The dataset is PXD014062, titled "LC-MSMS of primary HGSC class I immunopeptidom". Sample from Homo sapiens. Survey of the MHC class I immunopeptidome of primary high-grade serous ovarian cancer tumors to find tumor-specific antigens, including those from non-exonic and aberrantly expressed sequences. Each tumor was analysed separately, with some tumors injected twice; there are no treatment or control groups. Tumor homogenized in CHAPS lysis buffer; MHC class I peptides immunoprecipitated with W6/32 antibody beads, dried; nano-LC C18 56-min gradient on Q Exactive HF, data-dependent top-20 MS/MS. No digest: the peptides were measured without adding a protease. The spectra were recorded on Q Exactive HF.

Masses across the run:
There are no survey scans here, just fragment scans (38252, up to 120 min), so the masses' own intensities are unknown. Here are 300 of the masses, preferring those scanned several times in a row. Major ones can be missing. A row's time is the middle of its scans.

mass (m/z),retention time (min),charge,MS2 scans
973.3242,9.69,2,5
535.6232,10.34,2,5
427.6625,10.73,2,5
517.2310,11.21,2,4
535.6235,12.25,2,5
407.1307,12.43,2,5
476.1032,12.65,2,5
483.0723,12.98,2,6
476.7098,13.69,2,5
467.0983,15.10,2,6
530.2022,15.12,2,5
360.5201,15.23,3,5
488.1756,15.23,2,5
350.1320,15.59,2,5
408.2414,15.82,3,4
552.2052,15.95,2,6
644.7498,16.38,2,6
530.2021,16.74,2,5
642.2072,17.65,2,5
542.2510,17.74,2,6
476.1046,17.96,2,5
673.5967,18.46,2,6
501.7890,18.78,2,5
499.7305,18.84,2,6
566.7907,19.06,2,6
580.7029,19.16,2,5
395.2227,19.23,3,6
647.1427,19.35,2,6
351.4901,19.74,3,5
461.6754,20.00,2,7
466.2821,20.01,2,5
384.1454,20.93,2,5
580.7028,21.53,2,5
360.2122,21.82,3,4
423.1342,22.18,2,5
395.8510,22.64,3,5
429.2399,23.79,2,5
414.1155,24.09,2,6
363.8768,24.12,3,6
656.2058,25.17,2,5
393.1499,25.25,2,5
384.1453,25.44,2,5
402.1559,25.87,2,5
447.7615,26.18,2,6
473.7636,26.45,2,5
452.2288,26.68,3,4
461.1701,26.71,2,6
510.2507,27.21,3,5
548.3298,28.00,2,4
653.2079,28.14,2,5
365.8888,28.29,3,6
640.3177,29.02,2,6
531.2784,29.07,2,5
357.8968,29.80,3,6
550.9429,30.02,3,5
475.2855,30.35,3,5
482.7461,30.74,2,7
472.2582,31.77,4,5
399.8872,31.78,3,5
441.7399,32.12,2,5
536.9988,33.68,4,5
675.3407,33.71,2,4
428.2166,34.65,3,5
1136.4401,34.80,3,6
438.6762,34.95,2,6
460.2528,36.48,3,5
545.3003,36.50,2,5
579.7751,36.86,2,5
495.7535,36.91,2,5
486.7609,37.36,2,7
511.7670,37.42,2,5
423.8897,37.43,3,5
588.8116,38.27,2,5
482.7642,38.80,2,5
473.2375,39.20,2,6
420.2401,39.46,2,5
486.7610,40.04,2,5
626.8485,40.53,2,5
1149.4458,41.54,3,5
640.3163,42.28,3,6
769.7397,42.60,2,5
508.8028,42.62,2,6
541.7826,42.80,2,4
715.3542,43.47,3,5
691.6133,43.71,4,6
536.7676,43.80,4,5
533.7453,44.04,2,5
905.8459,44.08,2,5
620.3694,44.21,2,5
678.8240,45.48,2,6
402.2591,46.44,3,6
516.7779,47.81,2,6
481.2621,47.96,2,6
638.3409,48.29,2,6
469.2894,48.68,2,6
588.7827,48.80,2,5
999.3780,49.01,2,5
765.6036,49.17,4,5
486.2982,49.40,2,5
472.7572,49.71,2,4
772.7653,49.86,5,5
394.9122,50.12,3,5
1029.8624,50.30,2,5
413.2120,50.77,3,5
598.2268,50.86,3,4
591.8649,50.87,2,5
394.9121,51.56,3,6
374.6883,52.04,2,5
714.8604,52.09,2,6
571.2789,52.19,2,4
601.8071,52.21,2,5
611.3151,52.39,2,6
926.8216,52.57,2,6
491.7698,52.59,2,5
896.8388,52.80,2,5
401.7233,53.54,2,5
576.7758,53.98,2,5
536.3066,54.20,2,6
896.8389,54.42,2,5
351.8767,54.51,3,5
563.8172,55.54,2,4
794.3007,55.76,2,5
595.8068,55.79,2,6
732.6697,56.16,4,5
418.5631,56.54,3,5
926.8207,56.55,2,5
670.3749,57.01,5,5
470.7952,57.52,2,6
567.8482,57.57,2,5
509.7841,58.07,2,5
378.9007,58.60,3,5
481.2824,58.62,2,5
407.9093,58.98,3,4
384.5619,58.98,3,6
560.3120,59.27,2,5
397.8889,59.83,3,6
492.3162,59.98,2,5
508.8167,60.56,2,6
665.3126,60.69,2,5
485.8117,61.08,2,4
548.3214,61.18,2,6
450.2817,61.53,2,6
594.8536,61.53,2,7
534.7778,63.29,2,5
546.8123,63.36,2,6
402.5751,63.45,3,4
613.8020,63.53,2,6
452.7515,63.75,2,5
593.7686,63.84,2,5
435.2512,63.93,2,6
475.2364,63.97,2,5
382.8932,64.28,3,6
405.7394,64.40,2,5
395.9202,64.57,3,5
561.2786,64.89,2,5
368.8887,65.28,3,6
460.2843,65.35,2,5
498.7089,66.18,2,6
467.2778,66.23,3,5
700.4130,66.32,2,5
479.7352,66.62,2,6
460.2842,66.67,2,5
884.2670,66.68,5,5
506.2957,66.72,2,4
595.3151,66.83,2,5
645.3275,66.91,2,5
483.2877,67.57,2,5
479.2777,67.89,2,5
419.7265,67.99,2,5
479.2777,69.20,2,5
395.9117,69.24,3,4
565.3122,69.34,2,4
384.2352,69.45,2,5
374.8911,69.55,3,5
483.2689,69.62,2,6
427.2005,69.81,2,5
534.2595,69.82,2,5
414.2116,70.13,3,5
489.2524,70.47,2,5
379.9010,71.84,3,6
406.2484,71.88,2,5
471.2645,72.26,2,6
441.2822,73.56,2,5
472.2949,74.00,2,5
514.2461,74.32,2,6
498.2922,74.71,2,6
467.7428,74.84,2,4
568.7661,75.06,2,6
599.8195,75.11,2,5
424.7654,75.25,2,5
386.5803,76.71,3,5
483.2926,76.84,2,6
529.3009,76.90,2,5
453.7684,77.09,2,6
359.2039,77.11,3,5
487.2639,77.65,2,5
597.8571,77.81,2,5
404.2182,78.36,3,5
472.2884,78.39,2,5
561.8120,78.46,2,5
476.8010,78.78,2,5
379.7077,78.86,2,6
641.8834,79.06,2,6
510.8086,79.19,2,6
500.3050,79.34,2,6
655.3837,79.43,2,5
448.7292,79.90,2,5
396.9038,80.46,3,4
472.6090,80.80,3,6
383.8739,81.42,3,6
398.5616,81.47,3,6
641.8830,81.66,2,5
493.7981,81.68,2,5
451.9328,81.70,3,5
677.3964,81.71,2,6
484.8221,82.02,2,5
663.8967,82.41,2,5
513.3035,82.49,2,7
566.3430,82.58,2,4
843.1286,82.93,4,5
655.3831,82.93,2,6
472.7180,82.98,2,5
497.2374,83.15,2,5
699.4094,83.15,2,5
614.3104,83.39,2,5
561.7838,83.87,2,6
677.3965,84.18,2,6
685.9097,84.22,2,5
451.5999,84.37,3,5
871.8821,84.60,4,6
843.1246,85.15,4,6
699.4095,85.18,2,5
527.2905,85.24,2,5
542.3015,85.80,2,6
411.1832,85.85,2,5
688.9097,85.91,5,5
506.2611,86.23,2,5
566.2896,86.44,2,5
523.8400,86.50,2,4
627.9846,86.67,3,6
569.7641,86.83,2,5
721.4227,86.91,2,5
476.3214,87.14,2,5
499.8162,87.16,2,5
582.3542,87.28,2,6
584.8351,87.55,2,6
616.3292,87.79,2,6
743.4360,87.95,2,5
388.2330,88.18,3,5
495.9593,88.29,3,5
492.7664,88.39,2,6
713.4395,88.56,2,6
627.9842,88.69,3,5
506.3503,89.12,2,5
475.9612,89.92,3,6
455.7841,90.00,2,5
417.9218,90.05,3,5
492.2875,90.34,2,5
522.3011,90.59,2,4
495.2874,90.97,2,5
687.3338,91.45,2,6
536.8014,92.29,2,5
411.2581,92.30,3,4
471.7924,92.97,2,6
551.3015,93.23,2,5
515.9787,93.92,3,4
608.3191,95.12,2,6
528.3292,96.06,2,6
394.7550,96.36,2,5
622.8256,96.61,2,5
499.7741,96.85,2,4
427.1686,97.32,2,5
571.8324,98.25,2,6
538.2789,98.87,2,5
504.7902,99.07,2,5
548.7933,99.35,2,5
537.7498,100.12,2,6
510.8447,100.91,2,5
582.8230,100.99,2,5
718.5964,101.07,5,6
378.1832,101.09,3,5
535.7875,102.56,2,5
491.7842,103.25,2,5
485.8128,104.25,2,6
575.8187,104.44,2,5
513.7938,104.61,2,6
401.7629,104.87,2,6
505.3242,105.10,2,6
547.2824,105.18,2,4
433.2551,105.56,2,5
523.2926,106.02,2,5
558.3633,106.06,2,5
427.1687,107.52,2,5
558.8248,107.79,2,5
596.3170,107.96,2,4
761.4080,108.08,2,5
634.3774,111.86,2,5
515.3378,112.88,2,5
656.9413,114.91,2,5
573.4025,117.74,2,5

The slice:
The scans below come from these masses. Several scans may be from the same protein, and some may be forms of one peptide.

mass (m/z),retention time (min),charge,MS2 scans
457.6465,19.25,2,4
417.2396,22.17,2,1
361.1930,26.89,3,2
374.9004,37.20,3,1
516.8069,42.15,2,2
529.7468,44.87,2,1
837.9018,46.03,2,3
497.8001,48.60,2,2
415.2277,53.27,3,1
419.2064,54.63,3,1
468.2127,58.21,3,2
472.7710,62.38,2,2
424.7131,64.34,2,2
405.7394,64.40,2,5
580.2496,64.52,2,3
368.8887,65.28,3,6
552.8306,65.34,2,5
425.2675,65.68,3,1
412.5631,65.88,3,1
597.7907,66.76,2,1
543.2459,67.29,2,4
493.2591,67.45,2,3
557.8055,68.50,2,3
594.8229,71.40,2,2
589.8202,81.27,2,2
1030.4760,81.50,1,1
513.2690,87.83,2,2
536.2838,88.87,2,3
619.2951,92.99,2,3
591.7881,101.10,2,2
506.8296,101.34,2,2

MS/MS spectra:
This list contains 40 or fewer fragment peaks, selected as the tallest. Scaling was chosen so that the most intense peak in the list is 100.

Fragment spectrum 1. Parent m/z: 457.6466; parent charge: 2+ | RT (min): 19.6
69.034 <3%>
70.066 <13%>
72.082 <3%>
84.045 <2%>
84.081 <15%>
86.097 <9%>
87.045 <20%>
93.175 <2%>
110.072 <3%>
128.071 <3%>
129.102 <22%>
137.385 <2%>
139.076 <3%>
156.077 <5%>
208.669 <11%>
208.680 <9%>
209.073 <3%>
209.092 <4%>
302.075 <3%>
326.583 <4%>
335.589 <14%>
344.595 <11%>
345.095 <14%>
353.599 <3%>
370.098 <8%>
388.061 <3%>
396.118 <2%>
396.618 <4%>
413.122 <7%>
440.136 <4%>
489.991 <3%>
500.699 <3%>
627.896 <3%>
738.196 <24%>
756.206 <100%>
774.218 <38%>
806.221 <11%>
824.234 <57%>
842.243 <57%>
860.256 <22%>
Peptide call: TGEECDCGT, 0.65
Source protein: Disintegrin and metalloproteinase domain-containing protein 22 (ADAM22, Q9P0K1), if the peptide is right
Fragment annotation: {"84.045": "imm E-H2O", "738.196": "b7", "756.206": "y7"}

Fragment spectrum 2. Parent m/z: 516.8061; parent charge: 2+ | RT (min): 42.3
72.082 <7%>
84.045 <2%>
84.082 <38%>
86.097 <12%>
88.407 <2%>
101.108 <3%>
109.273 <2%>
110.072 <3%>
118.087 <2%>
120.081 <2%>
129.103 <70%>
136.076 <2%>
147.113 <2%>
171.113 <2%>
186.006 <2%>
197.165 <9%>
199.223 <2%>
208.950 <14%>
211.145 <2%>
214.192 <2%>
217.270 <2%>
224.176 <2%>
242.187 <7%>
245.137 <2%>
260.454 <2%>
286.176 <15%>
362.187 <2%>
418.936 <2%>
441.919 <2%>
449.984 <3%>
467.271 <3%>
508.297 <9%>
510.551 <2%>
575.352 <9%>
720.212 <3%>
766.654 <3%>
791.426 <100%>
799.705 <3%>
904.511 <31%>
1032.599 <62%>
Peptide call: KISESLRTV, 0.90
Source protein: Utrophin (UTRN, P46939)
Fragment annotation: {"72.082": "imm V", "84.045": "imm E-H2O", "84.082": "imm K-NH3", "86.097": "imm L/I", "101.108": "a1", "118.087": "y1", "214.192": "a2", "224.176": "b2-H2O", "242.187": "b2", "508.297": "precursor-NH3^2+", "575.352": "y5", "791.426": "y7", "904.511": "y8"}

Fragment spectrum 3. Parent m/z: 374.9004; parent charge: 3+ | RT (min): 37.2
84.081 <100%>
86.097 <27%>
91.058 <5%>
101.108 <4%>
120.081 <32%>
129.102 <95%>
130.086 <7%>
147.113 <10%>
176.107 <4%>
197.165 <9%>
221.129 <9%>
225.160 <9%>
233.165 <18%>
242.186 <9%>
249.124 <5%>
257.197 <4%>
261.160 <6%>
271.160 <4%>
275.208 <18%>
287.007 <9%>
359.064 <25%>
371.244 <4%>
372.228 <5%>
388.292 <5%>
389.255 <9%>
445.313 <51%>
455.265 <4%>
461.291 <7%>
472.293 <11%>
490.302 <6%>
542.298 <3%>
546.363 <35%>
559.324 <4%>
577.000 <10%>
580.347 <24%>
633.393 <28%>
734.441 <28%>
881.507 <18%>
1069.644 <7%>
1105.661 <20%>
Peptide call: KLFTSTGLKK, 0.99
Source protein: A-kinase anchor protein 12 (AKAP12, Q02952)
Fragment annotation: {"84.081": "imm K-NH3", "86.097": "imm L/I", "101.108": "a1", "120.081": "imm F", "129.102": "y1-H2O", "130.086": "y1-NH3", "147.113": "y1", "221.129": "FT-CO internal", "225.160": "b2-NH3", "233.165": "LF-CO internal", "242.186": "b2", "249.124": "FT internal", "257.197": "y2-H2O", "261.160": "LF internal", "275.208": "y2", "371.244": "b3-H2O", "372.228": "b3-NH3", "388.292": "y3", "389.255": "b3", "445.313": "y4", "472.293": "b4-H2O", "490.302": "b4", "546.363": "y5", "559.324": "b5-H2O", "633.393": "y6", "734.441": "y7", "881.507": "y8"}

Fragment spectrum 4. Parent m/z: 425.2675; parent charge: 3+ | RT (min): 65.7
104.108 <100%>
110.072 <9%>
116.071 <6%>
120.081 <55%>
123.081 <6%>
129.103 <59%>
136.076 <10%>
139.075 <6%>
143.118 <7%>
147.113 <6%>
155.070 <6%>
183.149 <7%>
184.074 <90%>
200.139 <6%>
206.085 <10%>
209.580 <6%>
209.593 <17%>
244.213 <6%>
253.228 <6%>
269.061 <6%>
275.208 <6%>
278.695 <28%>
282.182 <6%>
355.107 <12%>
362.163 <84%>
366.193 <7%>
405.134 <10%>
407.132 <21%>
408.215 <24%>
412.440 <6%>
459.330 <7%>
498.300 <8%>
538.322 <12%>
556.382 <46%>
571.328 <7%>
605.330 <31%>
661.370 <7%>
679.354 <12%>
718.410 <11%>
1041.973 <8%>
Peptide call: KLFSELPLAKK, 0.99
Source protein: Small ribosomal subunit protein mS33 (MRPS33, Q9Y291)
Fragment annotation: {"120.081": "imm F", "129.103": "y1-H2O", "147.113": "y1", "275.208": "y2", "278.695": "y5^2+", "282.182": "PLA internal", "459.330": "y4", "556.382": "y5", "605.330": "b5", "718.410": "b6"}

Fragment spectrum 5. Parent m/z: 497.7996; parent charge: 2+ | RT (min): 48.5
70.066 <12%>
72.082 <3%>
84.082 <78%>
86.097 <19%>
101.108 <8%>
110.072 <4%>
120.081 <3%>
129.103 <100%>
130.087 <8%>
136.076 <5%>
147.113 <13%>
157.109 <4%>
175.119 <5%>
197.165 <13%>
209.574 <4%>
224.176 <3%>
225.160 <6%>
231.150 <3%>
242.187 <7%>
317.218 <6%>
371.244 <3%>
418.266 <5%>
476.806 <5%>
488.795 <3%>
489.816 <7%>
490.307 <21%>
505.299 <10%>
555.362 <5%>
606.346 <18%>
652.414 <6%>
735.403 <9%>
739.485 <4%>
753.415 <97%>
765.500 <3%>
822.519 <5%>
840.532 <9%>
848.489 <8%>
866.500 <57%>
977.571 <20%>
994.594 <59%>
Against scan 3, this peptide measures about 128.09 Da lighter. The peaks in common include scan 3's b2, b4 and y1. Moved by the same mass: scan 3's y4 to 317.218 (y3 here), y5 to 418.266 (y4 here), y6 to 505.299 (y5 here), y7 to 606.346 (y6 here), y8 to 753.415 (y7 here).
Peptide call: KLFTSTGLK, 0.99
Source protein: A-kinase anchor protein 12 (AKAP12, Q02952)
Fragment annotation: {"84.082": "imm K-NH3", "86.097": "imm L/I", "101.108": "a1", "120.081": "imm F", "129.103": "y1-H2O", "130.087": "y1-NH3", "147.113": "y1", "224.176": "b2-H2O", "225.160": "b2-NH3", "242.187": "b2", "317.218": "y3", "371.244": "b3-H2O", "418.266": "y4", "488.795": "precursor-H2O^2+", "490.307": "b4", "505.299": "y5", "606.346": "y6", "735.403": "b7", "753.415": "y7", "848.489": "b8", "866.500": "y8", "994.594": "precursor"}

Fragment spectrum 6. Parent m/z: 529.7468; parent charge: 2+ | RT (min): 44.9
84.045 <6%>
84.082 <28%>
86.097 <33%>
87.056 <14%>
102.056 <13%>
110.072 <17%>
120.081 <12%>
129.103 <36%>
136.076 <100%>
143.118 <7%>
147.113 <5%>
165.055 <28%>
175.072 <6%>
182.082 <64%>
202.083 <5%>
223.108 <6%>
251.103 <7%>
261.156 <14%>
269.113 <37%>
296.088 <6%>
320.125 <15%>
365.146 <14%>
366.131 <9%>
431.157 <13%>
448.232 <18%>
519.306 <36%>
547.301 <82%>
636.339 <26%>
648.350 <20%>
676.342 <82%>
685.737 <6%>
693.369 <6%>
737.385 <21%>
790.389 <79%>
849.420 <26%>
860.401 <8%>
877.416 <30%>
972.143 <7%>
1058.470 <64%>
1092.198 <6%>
Peptide call: SRGFVENSY, 0.99
Source protein: DNA-directed RNA polymerase II subunit RPB1 (POLR2A, P24928)
Fragment annotation: {"84.045": "imm E-H2O", "87.056": "imm N", "102.056": "imm E", "120.081": "imm F", "136.076": "imm Y", "182.082": "y1", "202.083": "NS internal", "251.103": "y2-H2O", "269.113": "y2", "365.146": "y3-H2O", "366.131": "y3-NH3", "448.232": "b4", "519.306": "a5", "547.301": "b5", "648.350": "a6", "676.342": "b6", "790.389": "b7", "849.420": "a8", "877.416": "b8"}

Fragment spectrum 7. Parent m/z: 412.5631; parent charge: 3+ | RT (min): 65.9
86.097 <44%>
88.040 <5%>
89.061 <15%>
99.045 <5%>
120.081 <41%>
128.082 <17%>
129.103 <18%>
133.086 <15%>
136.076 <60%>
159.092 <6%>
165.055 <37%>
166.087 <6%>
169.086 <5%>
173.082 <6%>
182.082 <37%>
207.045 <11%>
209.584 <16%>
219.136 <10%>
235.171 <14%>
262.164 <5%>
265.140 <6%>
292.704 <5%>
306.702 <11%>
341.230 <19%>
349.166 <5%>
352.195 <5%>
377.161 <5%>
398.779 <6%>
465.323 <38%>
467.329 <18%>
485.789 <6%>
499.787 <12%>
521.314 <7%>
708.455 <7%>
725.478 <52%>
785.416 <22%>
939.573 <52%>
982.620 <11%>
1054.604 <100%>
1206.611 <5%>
Peptide call: RRLSVLVDDY, 0.90
Source protein: Mitofusin-2 (MFN2, O95140)
Fragment annotation: {"86.097": "imm L/I", "88.040": "imm D", "136.076": "imm Y", "182.082": "y1", "306.702": "b5^2+", "708.455": "b6-NH3", "725.478": "b6", "939.573": "b8", "1054.604": "b9"}

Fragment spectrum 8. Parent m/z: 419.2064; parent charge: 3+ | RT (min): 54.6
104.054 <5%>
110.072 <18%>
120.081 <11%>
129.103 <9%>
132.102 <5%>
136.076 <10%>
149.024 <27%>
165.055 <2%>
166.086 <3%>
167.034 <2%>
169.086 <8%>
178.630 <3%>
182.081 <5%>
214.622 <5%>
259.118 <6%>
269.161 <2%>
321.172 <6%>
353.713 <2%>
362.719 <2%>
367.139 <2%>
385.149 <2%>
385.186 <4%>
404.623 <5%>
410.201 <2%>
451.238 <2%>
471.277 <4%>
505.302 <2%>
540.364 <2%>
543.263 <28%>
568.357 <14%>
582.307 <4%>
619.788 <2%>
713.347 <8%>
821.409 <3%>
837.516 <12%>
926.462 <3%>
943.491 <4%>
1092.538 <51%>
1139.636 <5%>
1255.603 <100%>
Peptide call: RRDDMLRMY, 0.99
Source protein: Dynamin-2 (DNM2, P50570)
Fragment annotation: {"104.054": "imm M", "136.076": "imm Y", "182.081": "y1", "214.622": "b3^2+", "543.263": "b4", "582.307": "y4", "713.347": "y5", "926.462": "b7-NH3", "943.491": "b7", "1255.603": "precursor"}

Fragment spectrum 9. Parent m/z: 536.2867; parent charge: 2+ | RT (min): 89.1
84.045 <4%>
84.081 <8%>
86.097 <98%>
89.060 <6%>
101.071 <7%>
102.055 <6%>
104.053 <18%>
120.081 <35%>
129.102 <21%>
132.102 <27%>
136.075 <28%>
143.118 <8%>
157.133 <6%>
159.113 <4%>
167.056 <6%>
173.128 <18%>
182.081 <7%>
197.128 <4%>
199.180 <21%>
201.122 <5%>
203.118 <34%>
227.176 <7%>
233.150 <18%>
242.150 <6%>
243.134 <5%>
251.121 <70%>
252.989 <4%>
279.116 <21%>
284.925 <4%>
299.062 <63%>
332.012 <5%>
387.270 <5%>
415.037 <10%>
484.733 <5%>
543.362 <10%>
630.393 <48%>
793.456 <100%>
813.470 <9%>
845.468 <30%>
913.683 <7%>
Peptide call: FMYSGVLRV, 0.90
Source protein: Zinc finger and BTB domain-containing protein 20 (ZBTB20, Q9HC78)
Fragment annotation: {"86.097": "imm L/I", "104.053": "imm M", "120.081": "imm F", "136.075": "imm Y", "251.121": "a2", "279.116": "b2", "387.270": "y3", "543.362": "y5", "630.393": "y6", "793.456": "y7"}

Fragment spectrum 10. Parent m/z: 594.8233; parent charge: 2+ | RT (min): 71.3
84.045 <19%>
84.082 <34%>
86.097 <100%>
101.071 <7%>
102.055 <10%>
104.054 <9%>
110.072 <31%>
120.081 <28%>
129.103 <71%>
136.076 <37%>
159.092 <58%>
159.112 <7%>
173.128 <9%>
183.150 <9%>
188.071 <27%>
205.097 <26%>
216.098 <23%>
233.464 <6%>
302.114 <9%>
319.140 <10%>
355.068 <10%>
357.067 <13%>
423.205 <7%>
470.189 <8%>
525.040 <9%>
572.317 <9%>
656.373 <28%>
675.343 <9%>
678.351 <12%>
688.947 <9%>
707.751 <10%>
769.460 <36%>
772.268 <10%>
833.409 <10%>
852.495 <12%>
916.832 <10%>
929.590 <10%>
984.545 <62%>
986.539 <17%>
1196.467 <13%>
Peptide call: KREELITNW, 0.99
Source protein: Spectrin alpha chain, non-erythrocytic 1 (SPTAN1, Q13813)
Fragment annotation: {"84.045": "imm E-H2O", "84.082": "imm K-NH3", "86.097": "imm L/I", "102.055": "imm E", "159.092": "imm W", "205.097": "y1", "216.098": "TN internal", "302.114": "y2-NH3", "319.140": "y2", "656.373": "b5", "769.460": "b6", "852.495": "b7-H2O", "984.545": "b8"}

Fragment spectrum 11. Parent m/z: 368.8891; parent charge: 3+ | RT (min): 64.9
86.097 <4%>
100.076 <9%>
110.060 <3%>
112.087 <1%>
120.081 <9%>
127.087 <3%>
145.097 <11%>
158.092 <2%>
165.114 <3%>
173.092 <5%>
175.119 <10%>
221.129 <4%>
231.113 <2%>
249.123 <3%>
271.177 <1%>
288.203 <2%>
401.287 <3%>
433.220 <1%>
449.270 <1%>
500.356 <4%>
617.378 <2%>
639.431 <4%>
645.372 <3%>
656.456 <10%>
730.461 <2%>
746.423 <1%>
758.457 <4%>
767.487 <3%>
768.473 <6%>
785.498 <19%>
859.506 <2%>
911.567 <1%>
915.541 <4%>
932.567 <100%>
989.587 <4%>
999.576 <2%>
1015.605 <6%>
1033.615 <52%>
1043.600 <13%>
Peptide call: ATFERVLLR, 0.99
Source protein: Guanylate cyclase soluble subunit alpha-2 (GUCY1A2, P33402)
Fragment annotation: {"86.097": "imm L/I", "112.087": "imm R-NH3", "120.081": "imm F", "145.097": "a2", "158.092": "y1-NH3", "173.092": "b2", "175.119": "y1", "221.129": "TF-CO internal", "231.113": "TF-H2O internal", "249.123": "TF internal", "271.177": "y2-NH3", "288.203": "y2", "401.287": "y3", "433.220": "FER internal", "500.356": "y4", "639.431": "y5-NH3", "656.456": "y5", "767.487": "y6-H2O", "768.473": "y6-NH3", "785.498": "y6", "915.541": "y7-NH3", "932.567": "y7", "1015.605": "y8-H2O", "1033.615": "y8"}

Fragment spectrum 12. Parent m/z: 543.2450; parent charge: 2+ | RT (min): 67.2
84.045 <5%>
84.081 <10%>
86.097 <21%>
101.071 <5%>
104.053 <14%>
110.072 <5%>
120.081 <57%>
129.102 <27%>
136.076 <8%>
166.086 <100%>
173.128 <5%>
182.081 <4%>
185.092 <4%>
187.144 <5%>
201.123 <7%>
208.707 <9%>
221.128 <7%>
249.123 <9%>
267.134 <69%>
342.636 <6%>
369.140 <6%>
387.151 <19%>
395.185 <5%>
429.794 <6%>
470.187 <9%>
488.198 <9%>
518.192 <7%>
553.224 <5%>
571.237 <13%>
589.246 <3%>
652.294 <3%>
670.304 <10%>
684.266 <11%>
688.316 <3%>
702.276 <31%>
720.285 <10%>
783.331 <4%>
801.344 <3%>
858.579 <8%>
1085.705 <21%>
Peptide call: MPSSDTTVTF, 0.90
Source protein: Mitogen-activated protein kinase kinase kinase 1 (MAP3K1, Q13233)
Fragment annotation: {"104.053": "imm M", "120.081": "imm F", "166.086": "y1", "173.128": "TV-CO internal", "185.092": "PS internal", "201.123": "TV internal", "249.123": "y2-H2O", "267.134": "y2", "387.151": "PSSD internal", "488.198": "PSSDT internal", "518.192": "b5", "589.246": "PSSDTT internal", "702.276": "b7-H2O", "720.285": "b7", "801.344": "b8-H2O"}

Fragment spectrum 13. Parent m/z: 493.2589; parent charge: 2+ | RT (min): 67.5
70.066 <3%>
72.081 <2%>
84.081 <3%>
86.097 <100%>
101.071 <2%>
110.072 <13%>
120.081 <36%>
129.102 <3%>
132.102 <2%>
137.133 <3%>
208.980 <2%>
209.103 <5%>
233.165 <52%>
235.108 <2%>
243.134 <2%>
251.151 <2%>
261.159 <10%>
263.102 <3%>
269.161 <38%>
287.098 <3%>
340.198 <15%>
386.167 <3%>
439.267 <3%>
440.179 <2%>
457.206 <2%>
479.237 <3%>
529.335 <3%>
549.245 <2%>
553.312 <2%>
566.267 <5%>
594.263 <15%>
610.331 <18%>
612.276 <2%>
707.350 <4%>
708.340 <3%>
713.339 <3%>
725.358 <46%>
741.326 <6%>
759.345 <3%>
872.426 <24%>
Peptide call: IFDGNVAHI, 0.99
Source protein: Utrophin (UTRN, P46939)
Fragment annotation: {"72.081": "imm V", "86.097": "imm L/I", "110.072": "imm H", "120.081": "imm F", "132.102": "y1", "209.103": "AH internal", "233.165": "a2", "235.108": "FD-CO internal", "251.151": "y2-H2O", "261.159": "b2", "263.102": "FD internal", "269.161": "y2", "287.098": "DGN internal", "340.198": "y3", "386.167": "DGNV internal", "439.267": "y4", "553.312": "y5", "610.331": "y6", "707.350": "y7-H2O", "725.358": "y7", "872.426": "y8"}

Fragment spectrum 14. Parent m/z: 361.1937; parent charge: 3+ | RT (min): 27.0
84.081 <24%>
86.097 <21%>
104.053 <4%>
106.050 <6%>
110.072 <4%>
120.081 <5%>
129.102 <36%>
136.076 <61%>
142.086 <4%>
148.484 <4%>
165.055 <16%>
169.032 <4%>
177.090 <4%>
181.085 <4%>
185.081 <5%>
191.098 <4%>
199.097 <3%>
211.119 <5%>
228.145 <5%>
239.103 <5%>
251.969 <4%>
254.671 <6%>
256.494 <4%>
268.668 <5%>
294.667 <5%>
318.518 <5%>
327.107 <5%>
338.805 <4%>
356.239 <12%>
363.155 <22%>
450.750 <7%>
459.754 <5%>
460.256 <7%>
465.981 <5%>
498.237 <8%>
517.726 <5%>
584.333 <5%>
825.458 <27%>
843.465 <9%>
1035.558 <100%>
Peptide call: ARKPMKMGY, 0.99
Source protein: Distal membrane-arm assembly complex protein 1 (DMAC1, Q96GE9)
Fragment annotation: {"84.081": "imm K-NH3", "104.053": "imm M", "136.076": "imm Y", "211.119": "b2-NH3", "228.145": "b2", "239.103": "y2", "356.239": "b3", "450.750": "b8^2+", "498.237": "y4", "584.333": "b5", "825.458": "b7-H2O", "843.465": "b7"}

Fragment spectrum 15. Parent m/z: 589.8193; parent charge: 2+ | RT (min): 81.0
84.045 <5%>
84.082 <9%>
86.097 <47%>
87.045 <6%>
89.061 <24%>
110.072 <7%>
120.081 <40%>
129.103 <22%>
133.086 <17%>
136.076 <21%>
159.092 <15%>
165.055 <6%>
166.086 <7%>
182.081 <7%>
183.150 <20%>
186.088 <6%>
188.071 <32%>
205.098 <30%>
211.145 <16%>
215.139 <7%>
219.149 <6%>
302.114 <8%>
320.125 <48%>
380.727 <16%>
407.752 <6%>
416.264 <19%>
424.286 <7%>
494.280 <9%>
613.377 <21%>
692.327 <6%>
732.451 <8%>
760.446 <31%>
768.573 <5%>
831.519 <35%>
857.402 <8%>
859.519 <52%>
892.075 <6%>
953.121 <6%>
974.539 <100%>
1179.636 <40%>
Peptide call: KRSIQFVDW, 0.99
Source protein: Tubulin alpha-1B chain (TUBA1B, P68363) (or a close relative)
Fragment annotation: {"84.045": "imm Q-NH3", "84.082": "imm K-NH3", "86.097": "imm L/I", "120.081": "imm F", "159.092": "imm W", "205.098": "y1", "302.114": "y2-H2O", "320.125": "y2", "380.727": "b6^2+", "613.377": "b5", "732.451": "a6", "760.446": "b6", "831.519": "a7", "859.519": "b7", "974.539": "b8"}

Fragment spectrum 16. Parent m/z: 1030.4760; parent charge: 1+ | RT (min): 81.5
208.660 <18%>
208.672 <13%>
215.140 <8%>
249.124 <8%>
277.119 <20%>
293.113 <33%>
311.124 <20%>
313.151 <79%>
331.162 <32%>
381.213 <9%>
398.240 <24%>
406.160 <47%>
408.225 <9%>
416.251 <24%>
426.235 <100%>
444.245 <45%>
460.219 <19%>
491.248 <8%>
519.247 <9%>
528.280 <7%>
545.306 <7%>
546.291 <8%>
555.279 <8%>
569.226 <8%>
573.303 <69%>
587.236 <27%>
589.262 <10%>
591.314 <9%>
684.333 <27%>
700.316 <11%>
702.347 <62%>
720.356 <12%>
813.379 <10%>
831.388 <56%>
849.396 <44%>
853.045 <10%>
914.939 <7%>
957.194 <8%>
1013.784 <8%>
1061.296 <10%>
Peptide call: TGATIFEEY, 0.99
Source protein: ER degradation-enhancing alpha-mannosidase-like protein 3 (EDEM3, Q9BZQ6)
Fragment annotation: {"215.140": "TI internal", "249.124": "FE-CO internal", "277.119": "FE internal", "293.113": "y2-H2O", "311.124": "y2", "313.151": "b4-H2O", "331.162": "b4", "406.160": "FEE internal", "416.251": "a5", "426.235": "b5-H2O", "444.245": "b5", "491.248": "TIFE internal", "519.247": "IFEE internal", "569.226": "y4-H2O", "573.303": "b6-H2O", "587.236": "y4", "591.314": "b6", "700.316": "y5", "702.347": "b7-H2O", "720.356": "b7", "831.388": "b8-H2O", "849.396": "b8"}

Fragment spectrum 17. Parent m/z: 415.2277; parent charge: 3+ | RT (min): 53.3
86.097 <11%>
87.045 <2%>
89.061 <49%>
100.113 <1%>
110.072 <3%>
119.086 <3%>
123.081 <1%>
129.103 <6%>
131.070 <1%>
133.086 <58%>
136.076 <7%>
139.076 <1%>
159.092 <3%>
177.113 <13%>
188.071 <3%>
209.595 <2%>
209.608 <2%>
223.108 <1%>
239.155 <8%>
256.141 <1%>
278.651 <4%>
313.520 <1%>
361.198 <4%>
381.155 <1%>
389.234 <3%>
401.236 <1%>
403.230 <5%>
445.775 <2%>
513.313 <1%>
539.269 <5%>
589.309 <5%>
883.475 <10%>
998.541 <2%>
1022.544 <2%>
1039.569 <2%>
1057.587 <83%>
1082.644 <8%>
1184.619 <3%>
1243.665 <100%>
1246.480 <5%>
Peptide call: RRNEVLDRW, 0.90
Source protein: Spectrin alpha chain, non-erythrocytic 1 (SPTAN1, Q13813)
Fragment annotation: {"86.097": "imm L/I", "159.092": "imm W", "278.651": "b4^2+", "361.198": "y2", "539.269": "b4-NH3", "589.309": "y4", "883.475": "b7", "1022.544": "b8-NH3", "1039.569": "b8", "1243.665": "precursor"}

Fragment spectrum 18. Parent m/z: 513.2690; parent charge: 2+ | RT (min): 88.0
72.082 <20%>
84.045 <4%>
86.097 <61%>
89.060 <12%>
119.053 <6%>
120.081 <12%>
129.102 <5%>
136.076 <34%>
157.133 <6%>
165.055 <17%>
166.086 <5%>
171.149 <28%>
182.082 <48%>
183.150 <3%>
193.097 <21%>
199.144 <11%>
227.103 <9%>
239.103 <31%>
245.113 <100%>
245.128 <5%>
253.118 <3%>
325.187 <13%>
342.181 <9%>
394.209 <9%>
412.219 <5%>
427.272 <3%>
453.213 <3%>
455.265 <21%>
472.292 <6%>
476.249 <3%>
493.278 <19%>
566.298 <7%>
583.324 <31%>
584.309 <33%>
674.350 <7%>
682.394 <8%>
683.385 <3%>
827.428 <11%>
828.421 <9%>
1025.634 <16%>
Peptide call: NPISVYIGY, 0.99
Source protein: Membrane-spanning 4-domains subfamily A member 4A (MS4A4A, Q96JQ5)
Fragment annotation: {"72.082": "imm V", "86.097": "imm L/I", "136.076": "imm Y", "182.082": "y1", "239.103": "y2", "325.187": "b3", "394.209": "b4-H2O", "412.219": "b4", "493.278": "b5-H2O", "674.350": "b6", "827.428": "b8-NH3"}

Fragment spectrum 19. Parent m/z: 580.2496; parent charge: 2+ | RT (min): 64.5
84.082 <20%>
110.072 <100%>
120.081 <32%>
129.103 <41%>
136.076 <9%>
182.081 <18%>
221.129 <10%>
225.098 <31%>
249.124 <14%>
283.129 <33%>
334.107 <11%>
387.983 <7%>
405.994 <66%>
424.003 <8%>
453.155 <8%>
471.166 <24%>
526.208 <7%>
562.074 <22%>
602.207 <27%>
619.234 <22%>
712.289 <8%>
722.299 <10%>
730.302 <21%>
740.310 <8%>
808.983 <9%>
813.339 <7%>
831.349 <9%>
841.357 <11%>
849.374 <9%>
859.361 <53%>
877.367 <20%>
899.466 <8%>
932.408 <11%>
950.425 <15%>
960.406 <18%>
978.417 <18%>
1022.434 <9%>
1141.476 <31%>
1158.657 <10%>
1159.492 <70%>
Peptide call: HSMDMKFTY, 0.99
Source protein: Endothelial PAS domain-containing protein 1 (EPAS1, Q99814)
Fragment annotation: {"84.082": "imm K-NH3", "110.072": "imm H", "120.081": "imm F", "136.076": "imm Y", "182.081": "y1", "221.129": "FT-CO internal", "225.098": "b2", "249.124": "FT internal", "283.129": "y2", "334.107": "SMD internal", "453.155": "b4-H2O", "471.166": "b4", "602.207": "b5", "712.289": "b6-H2O", "730.302": "b6", "849.374": "a7", "859.361": "b7-H2O", "877.367": "b7", "950.425": "a8", "960.406": "b8-H2O", "978.417": "b8", "1022.434": "y8", "1159.492": "precursor"}

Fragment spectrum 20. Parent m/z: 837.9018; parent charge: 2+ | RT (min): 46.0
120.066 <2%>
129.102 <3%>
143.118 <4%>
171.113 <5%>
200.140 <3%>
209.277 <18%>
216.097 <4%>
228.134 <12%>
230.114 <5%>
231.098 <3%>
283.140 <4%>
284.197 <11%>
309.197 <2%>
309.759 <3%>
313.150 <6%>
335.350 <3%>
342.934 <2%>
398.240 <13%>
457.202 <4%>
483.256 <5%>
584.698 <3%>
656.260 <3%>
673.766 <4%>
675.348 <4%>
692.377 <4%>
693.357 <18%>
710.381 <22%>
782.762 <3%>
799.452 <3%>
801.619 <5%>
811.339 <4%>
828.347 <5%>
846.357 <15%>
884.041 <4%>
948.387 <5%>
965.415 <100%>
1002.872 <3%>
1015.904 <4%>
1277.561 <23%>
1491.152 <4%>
Peptide call: GILNPSQPGQSSSSSQT, 0.90
Source protein: Corneodesmosin (CDSN, Q15517), a common contaminant
Fragment annotation: {"120.066": "y1", "143.118": "a2", "171.113": "b2", "200.140": "LN-CO internal", "216.097": "SQ internal", "228.134": "LN internal", "230.114": "y2-H2O", "231.098": "y2-NH3", "283.140": "QPG internal", "284.197": "b3", "313.150": "PSQ internal", "398.240": "b4", "457.202": "PGQSS internal", "692.377": "b7-H2O", "693.357": "b7-NH3", "710.381": "b7", "811.339": "y8", "948.387": "y10-NH3", "965.415": "y10", "1277.561": "y13"}

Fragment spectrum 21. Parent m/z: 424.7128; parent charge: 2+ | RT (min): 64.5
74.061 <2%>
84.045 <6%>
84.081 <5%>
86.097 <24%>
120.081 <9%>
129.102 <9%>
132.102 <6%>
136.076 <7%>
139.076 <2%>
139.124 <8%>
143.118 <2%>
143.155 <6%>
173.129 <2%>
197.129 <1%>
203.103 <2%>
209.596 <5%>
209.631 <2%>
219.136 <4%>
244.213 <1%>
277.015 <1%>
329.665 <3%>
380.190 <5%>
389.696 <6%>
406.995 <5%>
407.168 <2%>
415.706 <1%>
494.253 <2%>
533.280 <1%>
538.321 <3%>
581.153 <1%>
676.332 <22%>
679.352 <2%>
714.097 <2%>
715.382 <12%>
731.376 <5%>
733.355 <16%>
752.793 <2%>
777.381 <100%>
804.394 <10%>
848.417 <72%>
Peptide call: unassigned

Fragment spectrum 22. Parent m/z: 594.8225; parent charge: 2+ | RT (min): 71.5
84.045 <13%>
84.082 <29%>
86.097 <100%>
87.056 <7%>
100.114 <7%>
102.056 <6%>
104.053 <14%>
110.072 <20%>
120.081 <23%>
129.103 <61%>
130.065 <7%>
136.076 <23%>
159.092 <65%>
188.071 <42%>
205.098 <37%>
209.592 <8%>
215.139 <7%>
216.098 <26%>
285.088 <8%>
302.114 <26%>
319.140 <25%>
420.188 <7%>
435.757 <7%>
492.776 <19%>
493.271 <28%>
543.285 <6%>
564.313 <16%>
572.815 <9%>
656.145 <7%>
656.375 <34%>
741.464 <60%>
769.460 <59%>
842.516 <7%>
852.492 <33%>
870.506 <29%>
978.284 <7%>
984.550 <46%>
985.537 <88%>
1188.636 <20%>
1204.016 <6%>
Same precursor as scan 10 and at about the same time. Recurring here: that scan's b5, b6, b8, y1 and y2.
Peptide call: KREELITNW, 0.99
Source protein: Spectrin alpha chain, non-erythrocytic 1 (SPTAN1, Q13813)
Fragment annotation: {"84.045": "imm E-H2O", "84.082": "imm K-NH3", "86.097": "imm L/I", "87.056": "imm N", "102.056": "imm E", "159.092": "imm W", "205.098": "y1", "215.139": "IT internal", "216.098": "TN internal", "302.114": "y2-NH3", "319.140": "y2", "420.188": "y3", "435.757": "b7^2+", "492.776": "b8^2+", "543.285": "b4", "656.375": "b5", "741.464": "a6", "769.460": "b6", "842.516": "a7", "852.492": "b7-H2O", "870.506": "b7", "984.550": "b8", "1188.636": "precursor"}

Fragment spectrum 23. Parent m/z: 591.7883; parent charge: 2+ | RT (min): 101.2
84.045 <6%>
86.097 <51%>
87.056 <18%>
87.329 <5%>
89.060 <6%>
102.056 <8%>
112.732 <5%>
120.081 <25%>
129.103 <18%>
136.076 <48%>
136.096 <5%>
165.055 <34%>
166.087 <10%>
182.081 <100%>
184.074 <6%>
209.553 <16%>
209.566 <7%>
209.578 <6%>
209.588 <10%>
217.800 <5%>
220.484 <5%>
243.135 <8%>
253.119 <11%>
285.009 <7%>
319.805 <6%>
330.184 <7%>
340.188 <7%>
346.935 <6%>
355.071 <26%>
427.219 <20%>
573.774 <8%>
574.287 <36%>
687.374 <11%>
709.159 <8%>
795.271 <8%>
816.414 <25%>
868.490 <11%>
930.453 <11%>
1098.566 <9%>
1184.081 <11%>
Peptide call: SPIEFLENAY, 0.99
Source protein: Lanosterol 14-alpha demethylase (CYP51A1, Q16850)
Fragment annotation: {"84.045": "imm E-H2O", "86.097": "imm L/I", "87.056": "imm N", "102.056": "imm E", "120.081": "imm F", "136.076": "imm Y", "182.081": "y1", "243.135": "IE internal", "253.119": "y2", "340.188": "PIE internal", "427.219": "b4", "574.287": "b5", "687.374": "b6", "816.414": "b7", "930.453": "b8"}

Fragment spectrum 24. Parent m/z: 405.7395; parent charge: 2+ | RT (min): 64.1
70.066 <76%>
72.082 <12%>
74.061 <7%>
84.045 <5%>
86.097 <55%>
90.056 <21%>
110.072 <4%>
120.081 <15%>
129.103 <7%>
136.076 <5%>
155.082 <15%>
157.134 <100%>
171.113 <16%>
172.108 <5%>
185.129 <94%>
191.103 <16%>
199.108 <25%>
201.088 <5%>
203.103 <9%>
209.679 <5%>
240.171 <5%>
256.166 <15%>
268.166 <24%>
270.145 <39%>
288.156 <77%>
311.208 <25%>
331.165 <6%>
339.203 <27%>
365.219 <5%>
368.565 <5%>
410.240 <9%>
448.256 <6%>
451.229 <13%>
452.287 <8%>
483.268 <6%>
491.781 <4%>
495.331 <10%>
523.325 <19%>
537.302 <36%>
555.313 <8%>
Peptide call: ALAPGLPTA, 0.99
Source protein: Neudesin (NENF, Q9UMX5)
Fragment annotation: {"70.066": "imm P", "74.061": "imm T", "86.097": "imm L/I", "90.056": "y1", "155.082": "PG internal", "157.134": "a2", "171.113": "GL internal", "185.129": "b2", "191.103": "y2", "199.108": "PT internal", "256.166": "b3", "268.166": "PGL internal", "270.145": "y3-H2O", "288.156": "y3", "339.203": "LAPG internal", "365.219": "PGLP internal", "410.240": "b5", "495.331": "a6", "523.325": "b6", "537.302": "y6-H2O", "555.313": "y6"}

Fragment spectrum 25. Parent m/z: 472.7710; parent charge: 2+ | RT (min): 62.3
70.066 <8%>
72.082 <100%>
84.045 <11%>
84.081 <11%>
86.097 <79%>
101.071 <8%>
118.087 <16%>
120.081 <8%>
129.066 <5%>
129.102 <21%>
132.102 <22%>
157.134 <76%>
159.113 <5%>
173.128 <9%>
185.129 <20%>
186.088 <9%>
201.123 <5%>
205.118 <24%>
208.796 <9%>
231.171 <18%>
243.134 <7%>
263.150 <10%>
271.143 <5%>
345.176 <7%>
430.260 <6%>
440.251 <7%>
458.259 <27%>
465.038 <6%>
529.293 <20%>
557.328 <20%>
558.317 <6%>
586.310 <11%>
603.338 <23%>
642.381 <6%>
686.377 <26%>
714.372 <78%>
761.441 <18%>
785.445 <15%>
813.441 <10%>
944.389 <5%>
Peptide call: GRMIAGQVL, 0.99
Source protein: Heterogeneous nuclear ribonucleoproteins C1/C2 (HNRNPC, P07910)
Fragment annotation: {"72.082": "imm V", "84.045": "imm Q-NH3", "86.097": "imm L/I", "101.071": "imm Q", "129.066": "AG internal", "132.102": "y1", "157.134": "IA-CO internal", "185.129": "IA internal", "186.088": "GQ internal", "231.171": "y2", "430.260": "a4", "458.259": "b4", "529.293": "b5", "558.317": "a6", "586.310": "b6", "686.377": "a7", "714.372": "b7", "785.445": "a8", "813.441": "b8"}

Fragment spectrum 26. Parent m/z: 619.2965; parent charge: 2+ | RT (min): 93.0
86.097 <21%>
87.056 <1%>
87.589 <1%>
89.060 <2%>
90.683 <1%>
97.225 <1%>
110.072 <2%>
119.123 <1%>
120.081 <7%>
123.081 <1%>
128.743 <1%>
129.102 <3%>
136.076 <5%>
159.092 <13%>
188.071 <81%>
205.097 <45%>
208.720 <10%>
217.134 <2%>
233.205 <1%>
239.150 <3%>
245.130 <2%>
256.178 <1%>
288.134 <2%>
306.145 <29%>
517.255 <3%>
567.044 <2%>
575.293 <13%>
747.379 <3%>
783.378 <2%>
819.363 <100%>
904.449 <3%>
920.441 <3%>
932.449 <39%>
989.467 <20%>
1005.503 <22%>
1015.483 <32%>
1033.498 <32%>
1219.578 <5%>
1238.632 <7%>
Peptide call: VRFGDEDLTW, 0.99
Source protein: Uncharacterized protein C1orf198 (C1orf198, Q9H425)
Fragment annotation: {"86.097": "imm L/I", "120.081": "imm F", "159.092": "imm W", "205.097": "y1", "239.150": "b2-NH3", "256.178": "b2", "288.134": "y2-H2O", "306.145": "y2", "517.255": "b9^2+", "575.293": "b5", "819.363": "b7", "904.449": "a8", "932.449": "b8", "1005.503": "a9", "1015.483": "b9-H2O", "1033.498": "b9"}

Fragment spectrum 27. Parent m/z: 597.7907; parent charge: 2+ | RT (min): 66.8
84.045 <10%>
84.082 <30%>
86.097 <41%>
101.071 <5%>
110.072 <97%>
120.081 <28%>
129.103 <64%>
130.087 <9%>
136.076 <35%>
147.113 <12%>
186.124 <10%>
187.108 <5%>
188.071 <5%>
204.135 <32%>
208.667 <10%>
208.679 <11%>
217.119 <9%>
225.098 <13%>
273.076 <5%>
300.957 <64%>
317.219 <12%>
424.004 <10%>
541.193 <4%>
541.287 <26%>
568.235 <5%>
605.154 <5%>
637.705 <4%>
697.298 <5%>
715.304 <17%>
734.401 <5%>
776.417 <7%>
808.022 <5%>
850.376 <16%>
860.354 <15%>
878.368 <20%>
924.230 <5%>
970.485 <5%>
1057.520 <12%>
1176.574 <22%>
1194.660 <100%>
Peptide call: HSLDDFYIGK, 0.99
Source protein: Rho-related BTB domain-containing protein 3 (RHOBTB3, O94955)
Fragment annotation: {"84.082": "imm K-NH3", "86.097": "imm L/I", "110.072": "imm H", "120.081": "imm F", "129.103": "y1-H2O", "130.087": "y1-NH3", "136.076": "imm Y", "147.113": "y1", "186.124": "y2-H2O", "187.108": "y2-NH3", "204.135": "y2", "225.098": "b2", "317.219": "y3", "541.193": "DDFY internal", "568.235": "b5", "697.298": "b6-H2O", "715.304": "b6", "850.376": "a7", "860.354": "b7-H2O", "878.368": "b7", "970.485": "y8", "1057.520": "y9"}

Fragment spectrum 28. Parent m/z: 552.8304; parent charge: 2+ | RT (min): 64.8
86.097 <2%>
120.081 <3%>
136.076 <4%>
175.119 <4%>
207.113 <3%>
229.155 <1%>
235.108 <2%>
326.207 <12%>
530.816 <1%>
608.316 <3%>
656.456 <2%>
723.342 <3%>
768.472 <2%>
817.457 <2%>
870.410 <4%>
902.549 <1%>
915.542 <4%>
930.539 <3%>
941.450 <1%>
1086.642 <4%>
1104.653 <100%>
Peptide call: ATFERVLLR, 0.90
Source protein: Guanylate cyclase soluble subunit alpha-2 (GUCY1A2, P33402)
Fragment annotation: {"86.097": "imm L/I", "120.081": "imm F", "175.119": "y1", "656.456": "y5", "768.472": "y6-NH3", "817.457": "b7", "902.549": "a8", "915.542": "y7-NH3", "930.539": "b8", "1104.653": "precursor"}

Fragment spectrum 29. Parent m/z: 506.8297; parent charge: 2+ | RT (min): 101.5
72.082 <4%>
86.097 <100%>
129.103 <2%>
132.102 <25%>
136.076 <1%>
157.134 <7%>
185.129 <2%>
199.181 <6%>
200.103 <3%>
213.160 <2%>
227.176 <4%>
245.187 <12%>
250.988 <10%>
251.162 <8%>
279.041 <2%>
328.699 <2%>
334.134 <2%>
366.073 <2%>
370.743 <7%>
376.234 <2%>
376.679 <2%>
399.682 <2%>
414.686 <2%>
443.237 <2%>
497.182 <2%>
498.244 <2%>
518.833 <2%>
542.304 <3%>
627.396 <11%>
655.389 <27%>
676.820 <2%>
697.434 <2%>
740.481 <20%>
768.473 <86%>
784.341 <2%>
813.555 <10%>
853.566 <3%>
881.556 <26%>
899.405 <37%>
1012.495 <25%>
Peptide call: AQSRVLLLL, 0.99
Source protein: Podocan (PODN, Q7Z5L7)
Fragment annotation: {"72.082": "imm V", "86.097": "imm L/I", "132.102": "y1", "200.103": "b2", "213.160": "VL internal", "227.176": "y2-H2O", "245.187": "y2", "443.237": "b4", "542.304": "b5", "627.396": "a6", "655.389": "b6", "740.481": "a7", "768.473": "b7", "813.555": "y7", "853.566": "a8", "881.556": "b8"}

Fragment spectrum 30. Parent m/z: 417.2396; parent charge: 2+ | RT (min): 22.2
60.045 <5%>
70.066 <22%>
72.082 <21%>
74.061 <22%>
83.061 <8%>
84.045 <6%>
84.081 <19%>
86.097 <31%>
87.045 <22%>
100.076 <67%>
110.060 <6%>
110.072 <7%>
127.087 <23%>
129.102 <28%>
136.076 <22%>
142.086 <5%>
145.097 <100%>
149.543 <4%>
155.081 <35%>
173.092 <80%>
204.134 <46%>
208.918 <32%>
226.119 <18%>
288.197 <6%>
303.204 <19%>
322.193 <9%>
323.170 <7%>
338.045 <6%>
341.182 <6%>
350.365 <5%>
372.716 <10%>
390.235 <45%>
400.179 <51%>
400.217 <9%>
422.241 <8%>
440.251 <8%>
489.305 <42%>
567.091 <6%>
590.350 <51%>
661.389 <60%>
Peptide call: ATATVSVGK, 0.99
Source protein: Epiplakin (EPPK1, P58107)
Fragment annotation: {"60.045": "imm S", "72.082": "imm V", "74.061": "imm T", "84.081": "imm K-NH3", "129.102": "y1-H2O", "145.097": "a2", "155.081": "b2-H2O", "173.092": "b2", "204.134": "y2", "226.119": "b3-H2O", "303.204": "y3", "322.193": "y7-H2O^2+", "372.716": "y8-H2O^2+", "390.235": "y4", "489.305": "y5", "590.350": "y6", "661.389": "y7"}

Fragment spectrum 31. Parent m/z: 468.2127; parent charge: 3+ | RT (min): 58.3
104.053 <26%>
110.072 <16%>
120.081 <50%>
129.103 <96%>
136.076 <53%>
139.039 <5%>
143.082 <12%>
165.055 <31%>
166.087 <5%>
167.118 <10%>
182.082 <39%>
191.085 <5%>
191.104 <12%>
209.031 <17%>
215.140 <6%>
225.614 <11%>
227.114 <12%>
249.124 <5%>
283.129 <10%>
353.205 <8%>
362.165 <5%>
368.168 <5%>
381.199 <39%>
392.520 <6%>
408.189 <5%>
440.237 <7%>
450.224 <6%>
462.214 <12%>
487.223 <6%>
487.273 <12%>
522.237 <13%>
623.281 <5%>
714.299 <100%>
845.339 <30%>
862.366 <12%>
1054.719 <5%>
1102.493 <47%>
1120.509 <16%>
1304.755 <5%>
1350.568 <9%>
Relative to scan 19, the neutral mass is about 243.13 Da heavier. The peaks in common include that scan's y1 and y2. Shifted by that mass: that scan's b4 to 714.299 (b6 here), b5 to 845.339 (b7 here), b7 to 1120.509 (b9 here).
Peptide call: SRHSMDMKFTY, 0.99
Source protein: Endothelial PAS domain-containing protein 1 (EPAS1, Q99814)
Fragment annotation: {"104.053": "imm M", "110.072": "imm H", "120.081": "imm F", "136.076": "imm Y", "182.082": "y1", "191.104": "b3^2+", "225.614": "b4-H2O^2+", "227.114": "b2-NH3", "249.124": "FT internal", "283.129": "y2", "353.205": "a3", "381.199": "b3", "450.224": "b4-H2O", "462.214": "precursor-H2O^3+", "487.223": "b8^2+", "522.237": "DMKF internal", "714.299": "b6", "845.339": "b7", "1102.493": "b9-H2O", "1120.509": "b9"}

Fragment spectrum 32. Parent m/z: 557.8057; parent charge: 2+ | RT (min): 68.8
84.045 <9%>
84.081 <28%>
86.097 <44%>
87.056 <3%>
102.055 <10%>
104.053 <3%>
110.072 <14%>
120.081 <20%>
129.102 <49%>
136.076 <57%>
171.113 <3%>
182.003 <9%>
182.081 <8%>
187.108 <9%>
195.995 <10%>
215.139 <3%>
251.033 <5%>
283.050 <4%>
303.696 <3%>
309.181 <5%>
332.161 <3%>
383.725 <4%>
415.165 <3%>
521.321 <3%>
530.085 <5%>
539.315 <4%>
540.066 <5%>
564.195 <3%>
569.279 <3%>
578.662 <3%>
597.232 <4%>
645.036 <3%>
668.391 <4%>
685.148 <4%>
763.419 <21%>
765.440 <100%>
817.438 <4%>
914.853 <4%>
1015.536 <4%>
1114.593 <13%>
Peptide call: VSYPFFRAK, 0.99
Source protein: Integrin alpha-11 (ITGA11, Q9UKX5)
Fragment annotation: {"84.081": "imm K-NH3", "120.081": "imm F", "129.102": "y1-H2O", "136.076": "imm Y", "187.108": "b2", "332.161": "b3-H2O", "521.321": "y4", "668.391": "y5", "765.440": "y6", "1015.536": "y8"}

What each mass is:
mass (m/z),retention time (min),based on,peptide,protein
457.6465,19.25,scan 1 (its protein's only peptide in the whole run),TGEECDCGT (uncertain),"ADAM22, if the peptide is right (rests on one peptide)"
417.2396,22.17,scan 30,ATATVSVGK,EPPK1
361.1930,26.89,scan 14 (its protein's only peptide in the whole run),ARKPMKMGY,DMAC1 (rests on one peptide)
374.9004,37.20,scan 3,KLFTSTGLKK,AKAP12
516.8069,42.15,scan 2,KISESLRTV,UTRN
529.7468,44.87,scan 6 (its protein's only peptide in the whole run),SRGFVENSY,POLR2A (rests on one peptide)
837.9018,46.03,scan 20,GILNPSQPGQSSSSSQT,"CDSN, a contaminant"
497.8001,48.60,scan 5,KLFTSTGLK,AKAP12
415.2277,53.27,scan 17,RRNEVLDRW,SPTAN1
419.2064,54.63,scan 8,RRDDMLRMY,DNM2
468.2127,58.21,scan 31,SRHSMDMKFTY,EPAS1
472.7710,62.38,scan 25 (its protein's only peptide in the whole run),GRMIAGQVL,HNRNPC (rests on one peptide)
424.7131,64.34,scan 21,not assigned,-
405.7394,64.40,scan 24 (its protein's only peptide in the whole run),ALAPGLPTA,NENF (rests on one peptide)
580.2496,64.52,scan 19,HSMDMKFTY,EPAS1
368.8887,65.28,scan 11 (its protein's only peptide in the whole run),ATFERVLLR,GUCY1A2 (rests on one peptide)
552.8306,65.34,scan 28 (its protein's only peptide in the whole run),ATFERVLLR,GUCY1A2 (rests on one peptide)
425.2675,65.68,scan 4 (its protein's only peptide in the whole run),KLFSELPLAKK,MRPS33 (rests on one peptide)
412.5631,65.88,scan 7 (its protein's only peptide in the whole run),RRLSVLVDDY,MFN2 (rests on one peptide)
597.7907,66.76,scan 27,HSLDDFYIGK,RHOBTB3
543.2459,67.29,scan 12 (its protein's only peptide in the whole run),MPSSDTTVTF,MAP3K1 (rests on one peptide)
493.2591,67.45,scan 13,IFDGNVAHI,UTRN
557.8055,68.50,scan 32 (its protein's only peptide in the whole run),VSYPFFRAK,ITGA11 (rests on one peptide)
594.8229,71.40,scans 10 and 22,KREELITNW,SPTAN1
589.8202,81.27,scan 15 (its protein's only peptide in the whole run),KRSIQFVDW,TUBA1B (or a close relative) (rests on one peptide)
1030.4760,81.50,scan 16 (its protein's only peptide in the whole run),TGATIFEEY,EDEM3 (rests on one peptide)
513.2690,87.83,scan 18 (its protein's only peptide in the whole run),NPISVYIGY,MS4A4A (rests on one peptide)
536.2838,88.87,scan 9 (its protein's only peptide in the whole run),FMYSGVLRV,ZBTB20 (rests on one peptide)
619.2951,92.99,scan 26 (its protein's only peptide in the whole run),VRFGDEDLTW,C1orf198 (rests on one peptide)
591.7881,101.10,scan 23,SPIEFLENAY,CYP51A1
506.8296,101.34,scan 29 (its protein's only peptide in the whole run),AQSRVLLLL,PODN (rests on one peptide)

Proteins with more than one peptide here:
- Scans 2 and 13: 2 peptides of Utrophin (UTRN, P46939). These scans cover residues 1656-1664 and 2159-2167 of its 3433 residues.
- Scans 3 and 5: 2 peptides of A-kinase anchor protein 12 (AKAP12, Q02952). These scans cover residues 518-527 of its 1782 residues.
- Scans 10, 17 and 22: 2 peptides of Spectrin alpha chain, non-erythrocytic 1 (SPTAN1, Q13813). These scans cover residues 335-343 and 1525-1533 of its 2472 residues.
- Scans 19 and 31: 2 peptides of Endothelial PAS domain-containing protein 1 (EPAS1, Q99814). These scans cover residues 246-256 of its 870 residues.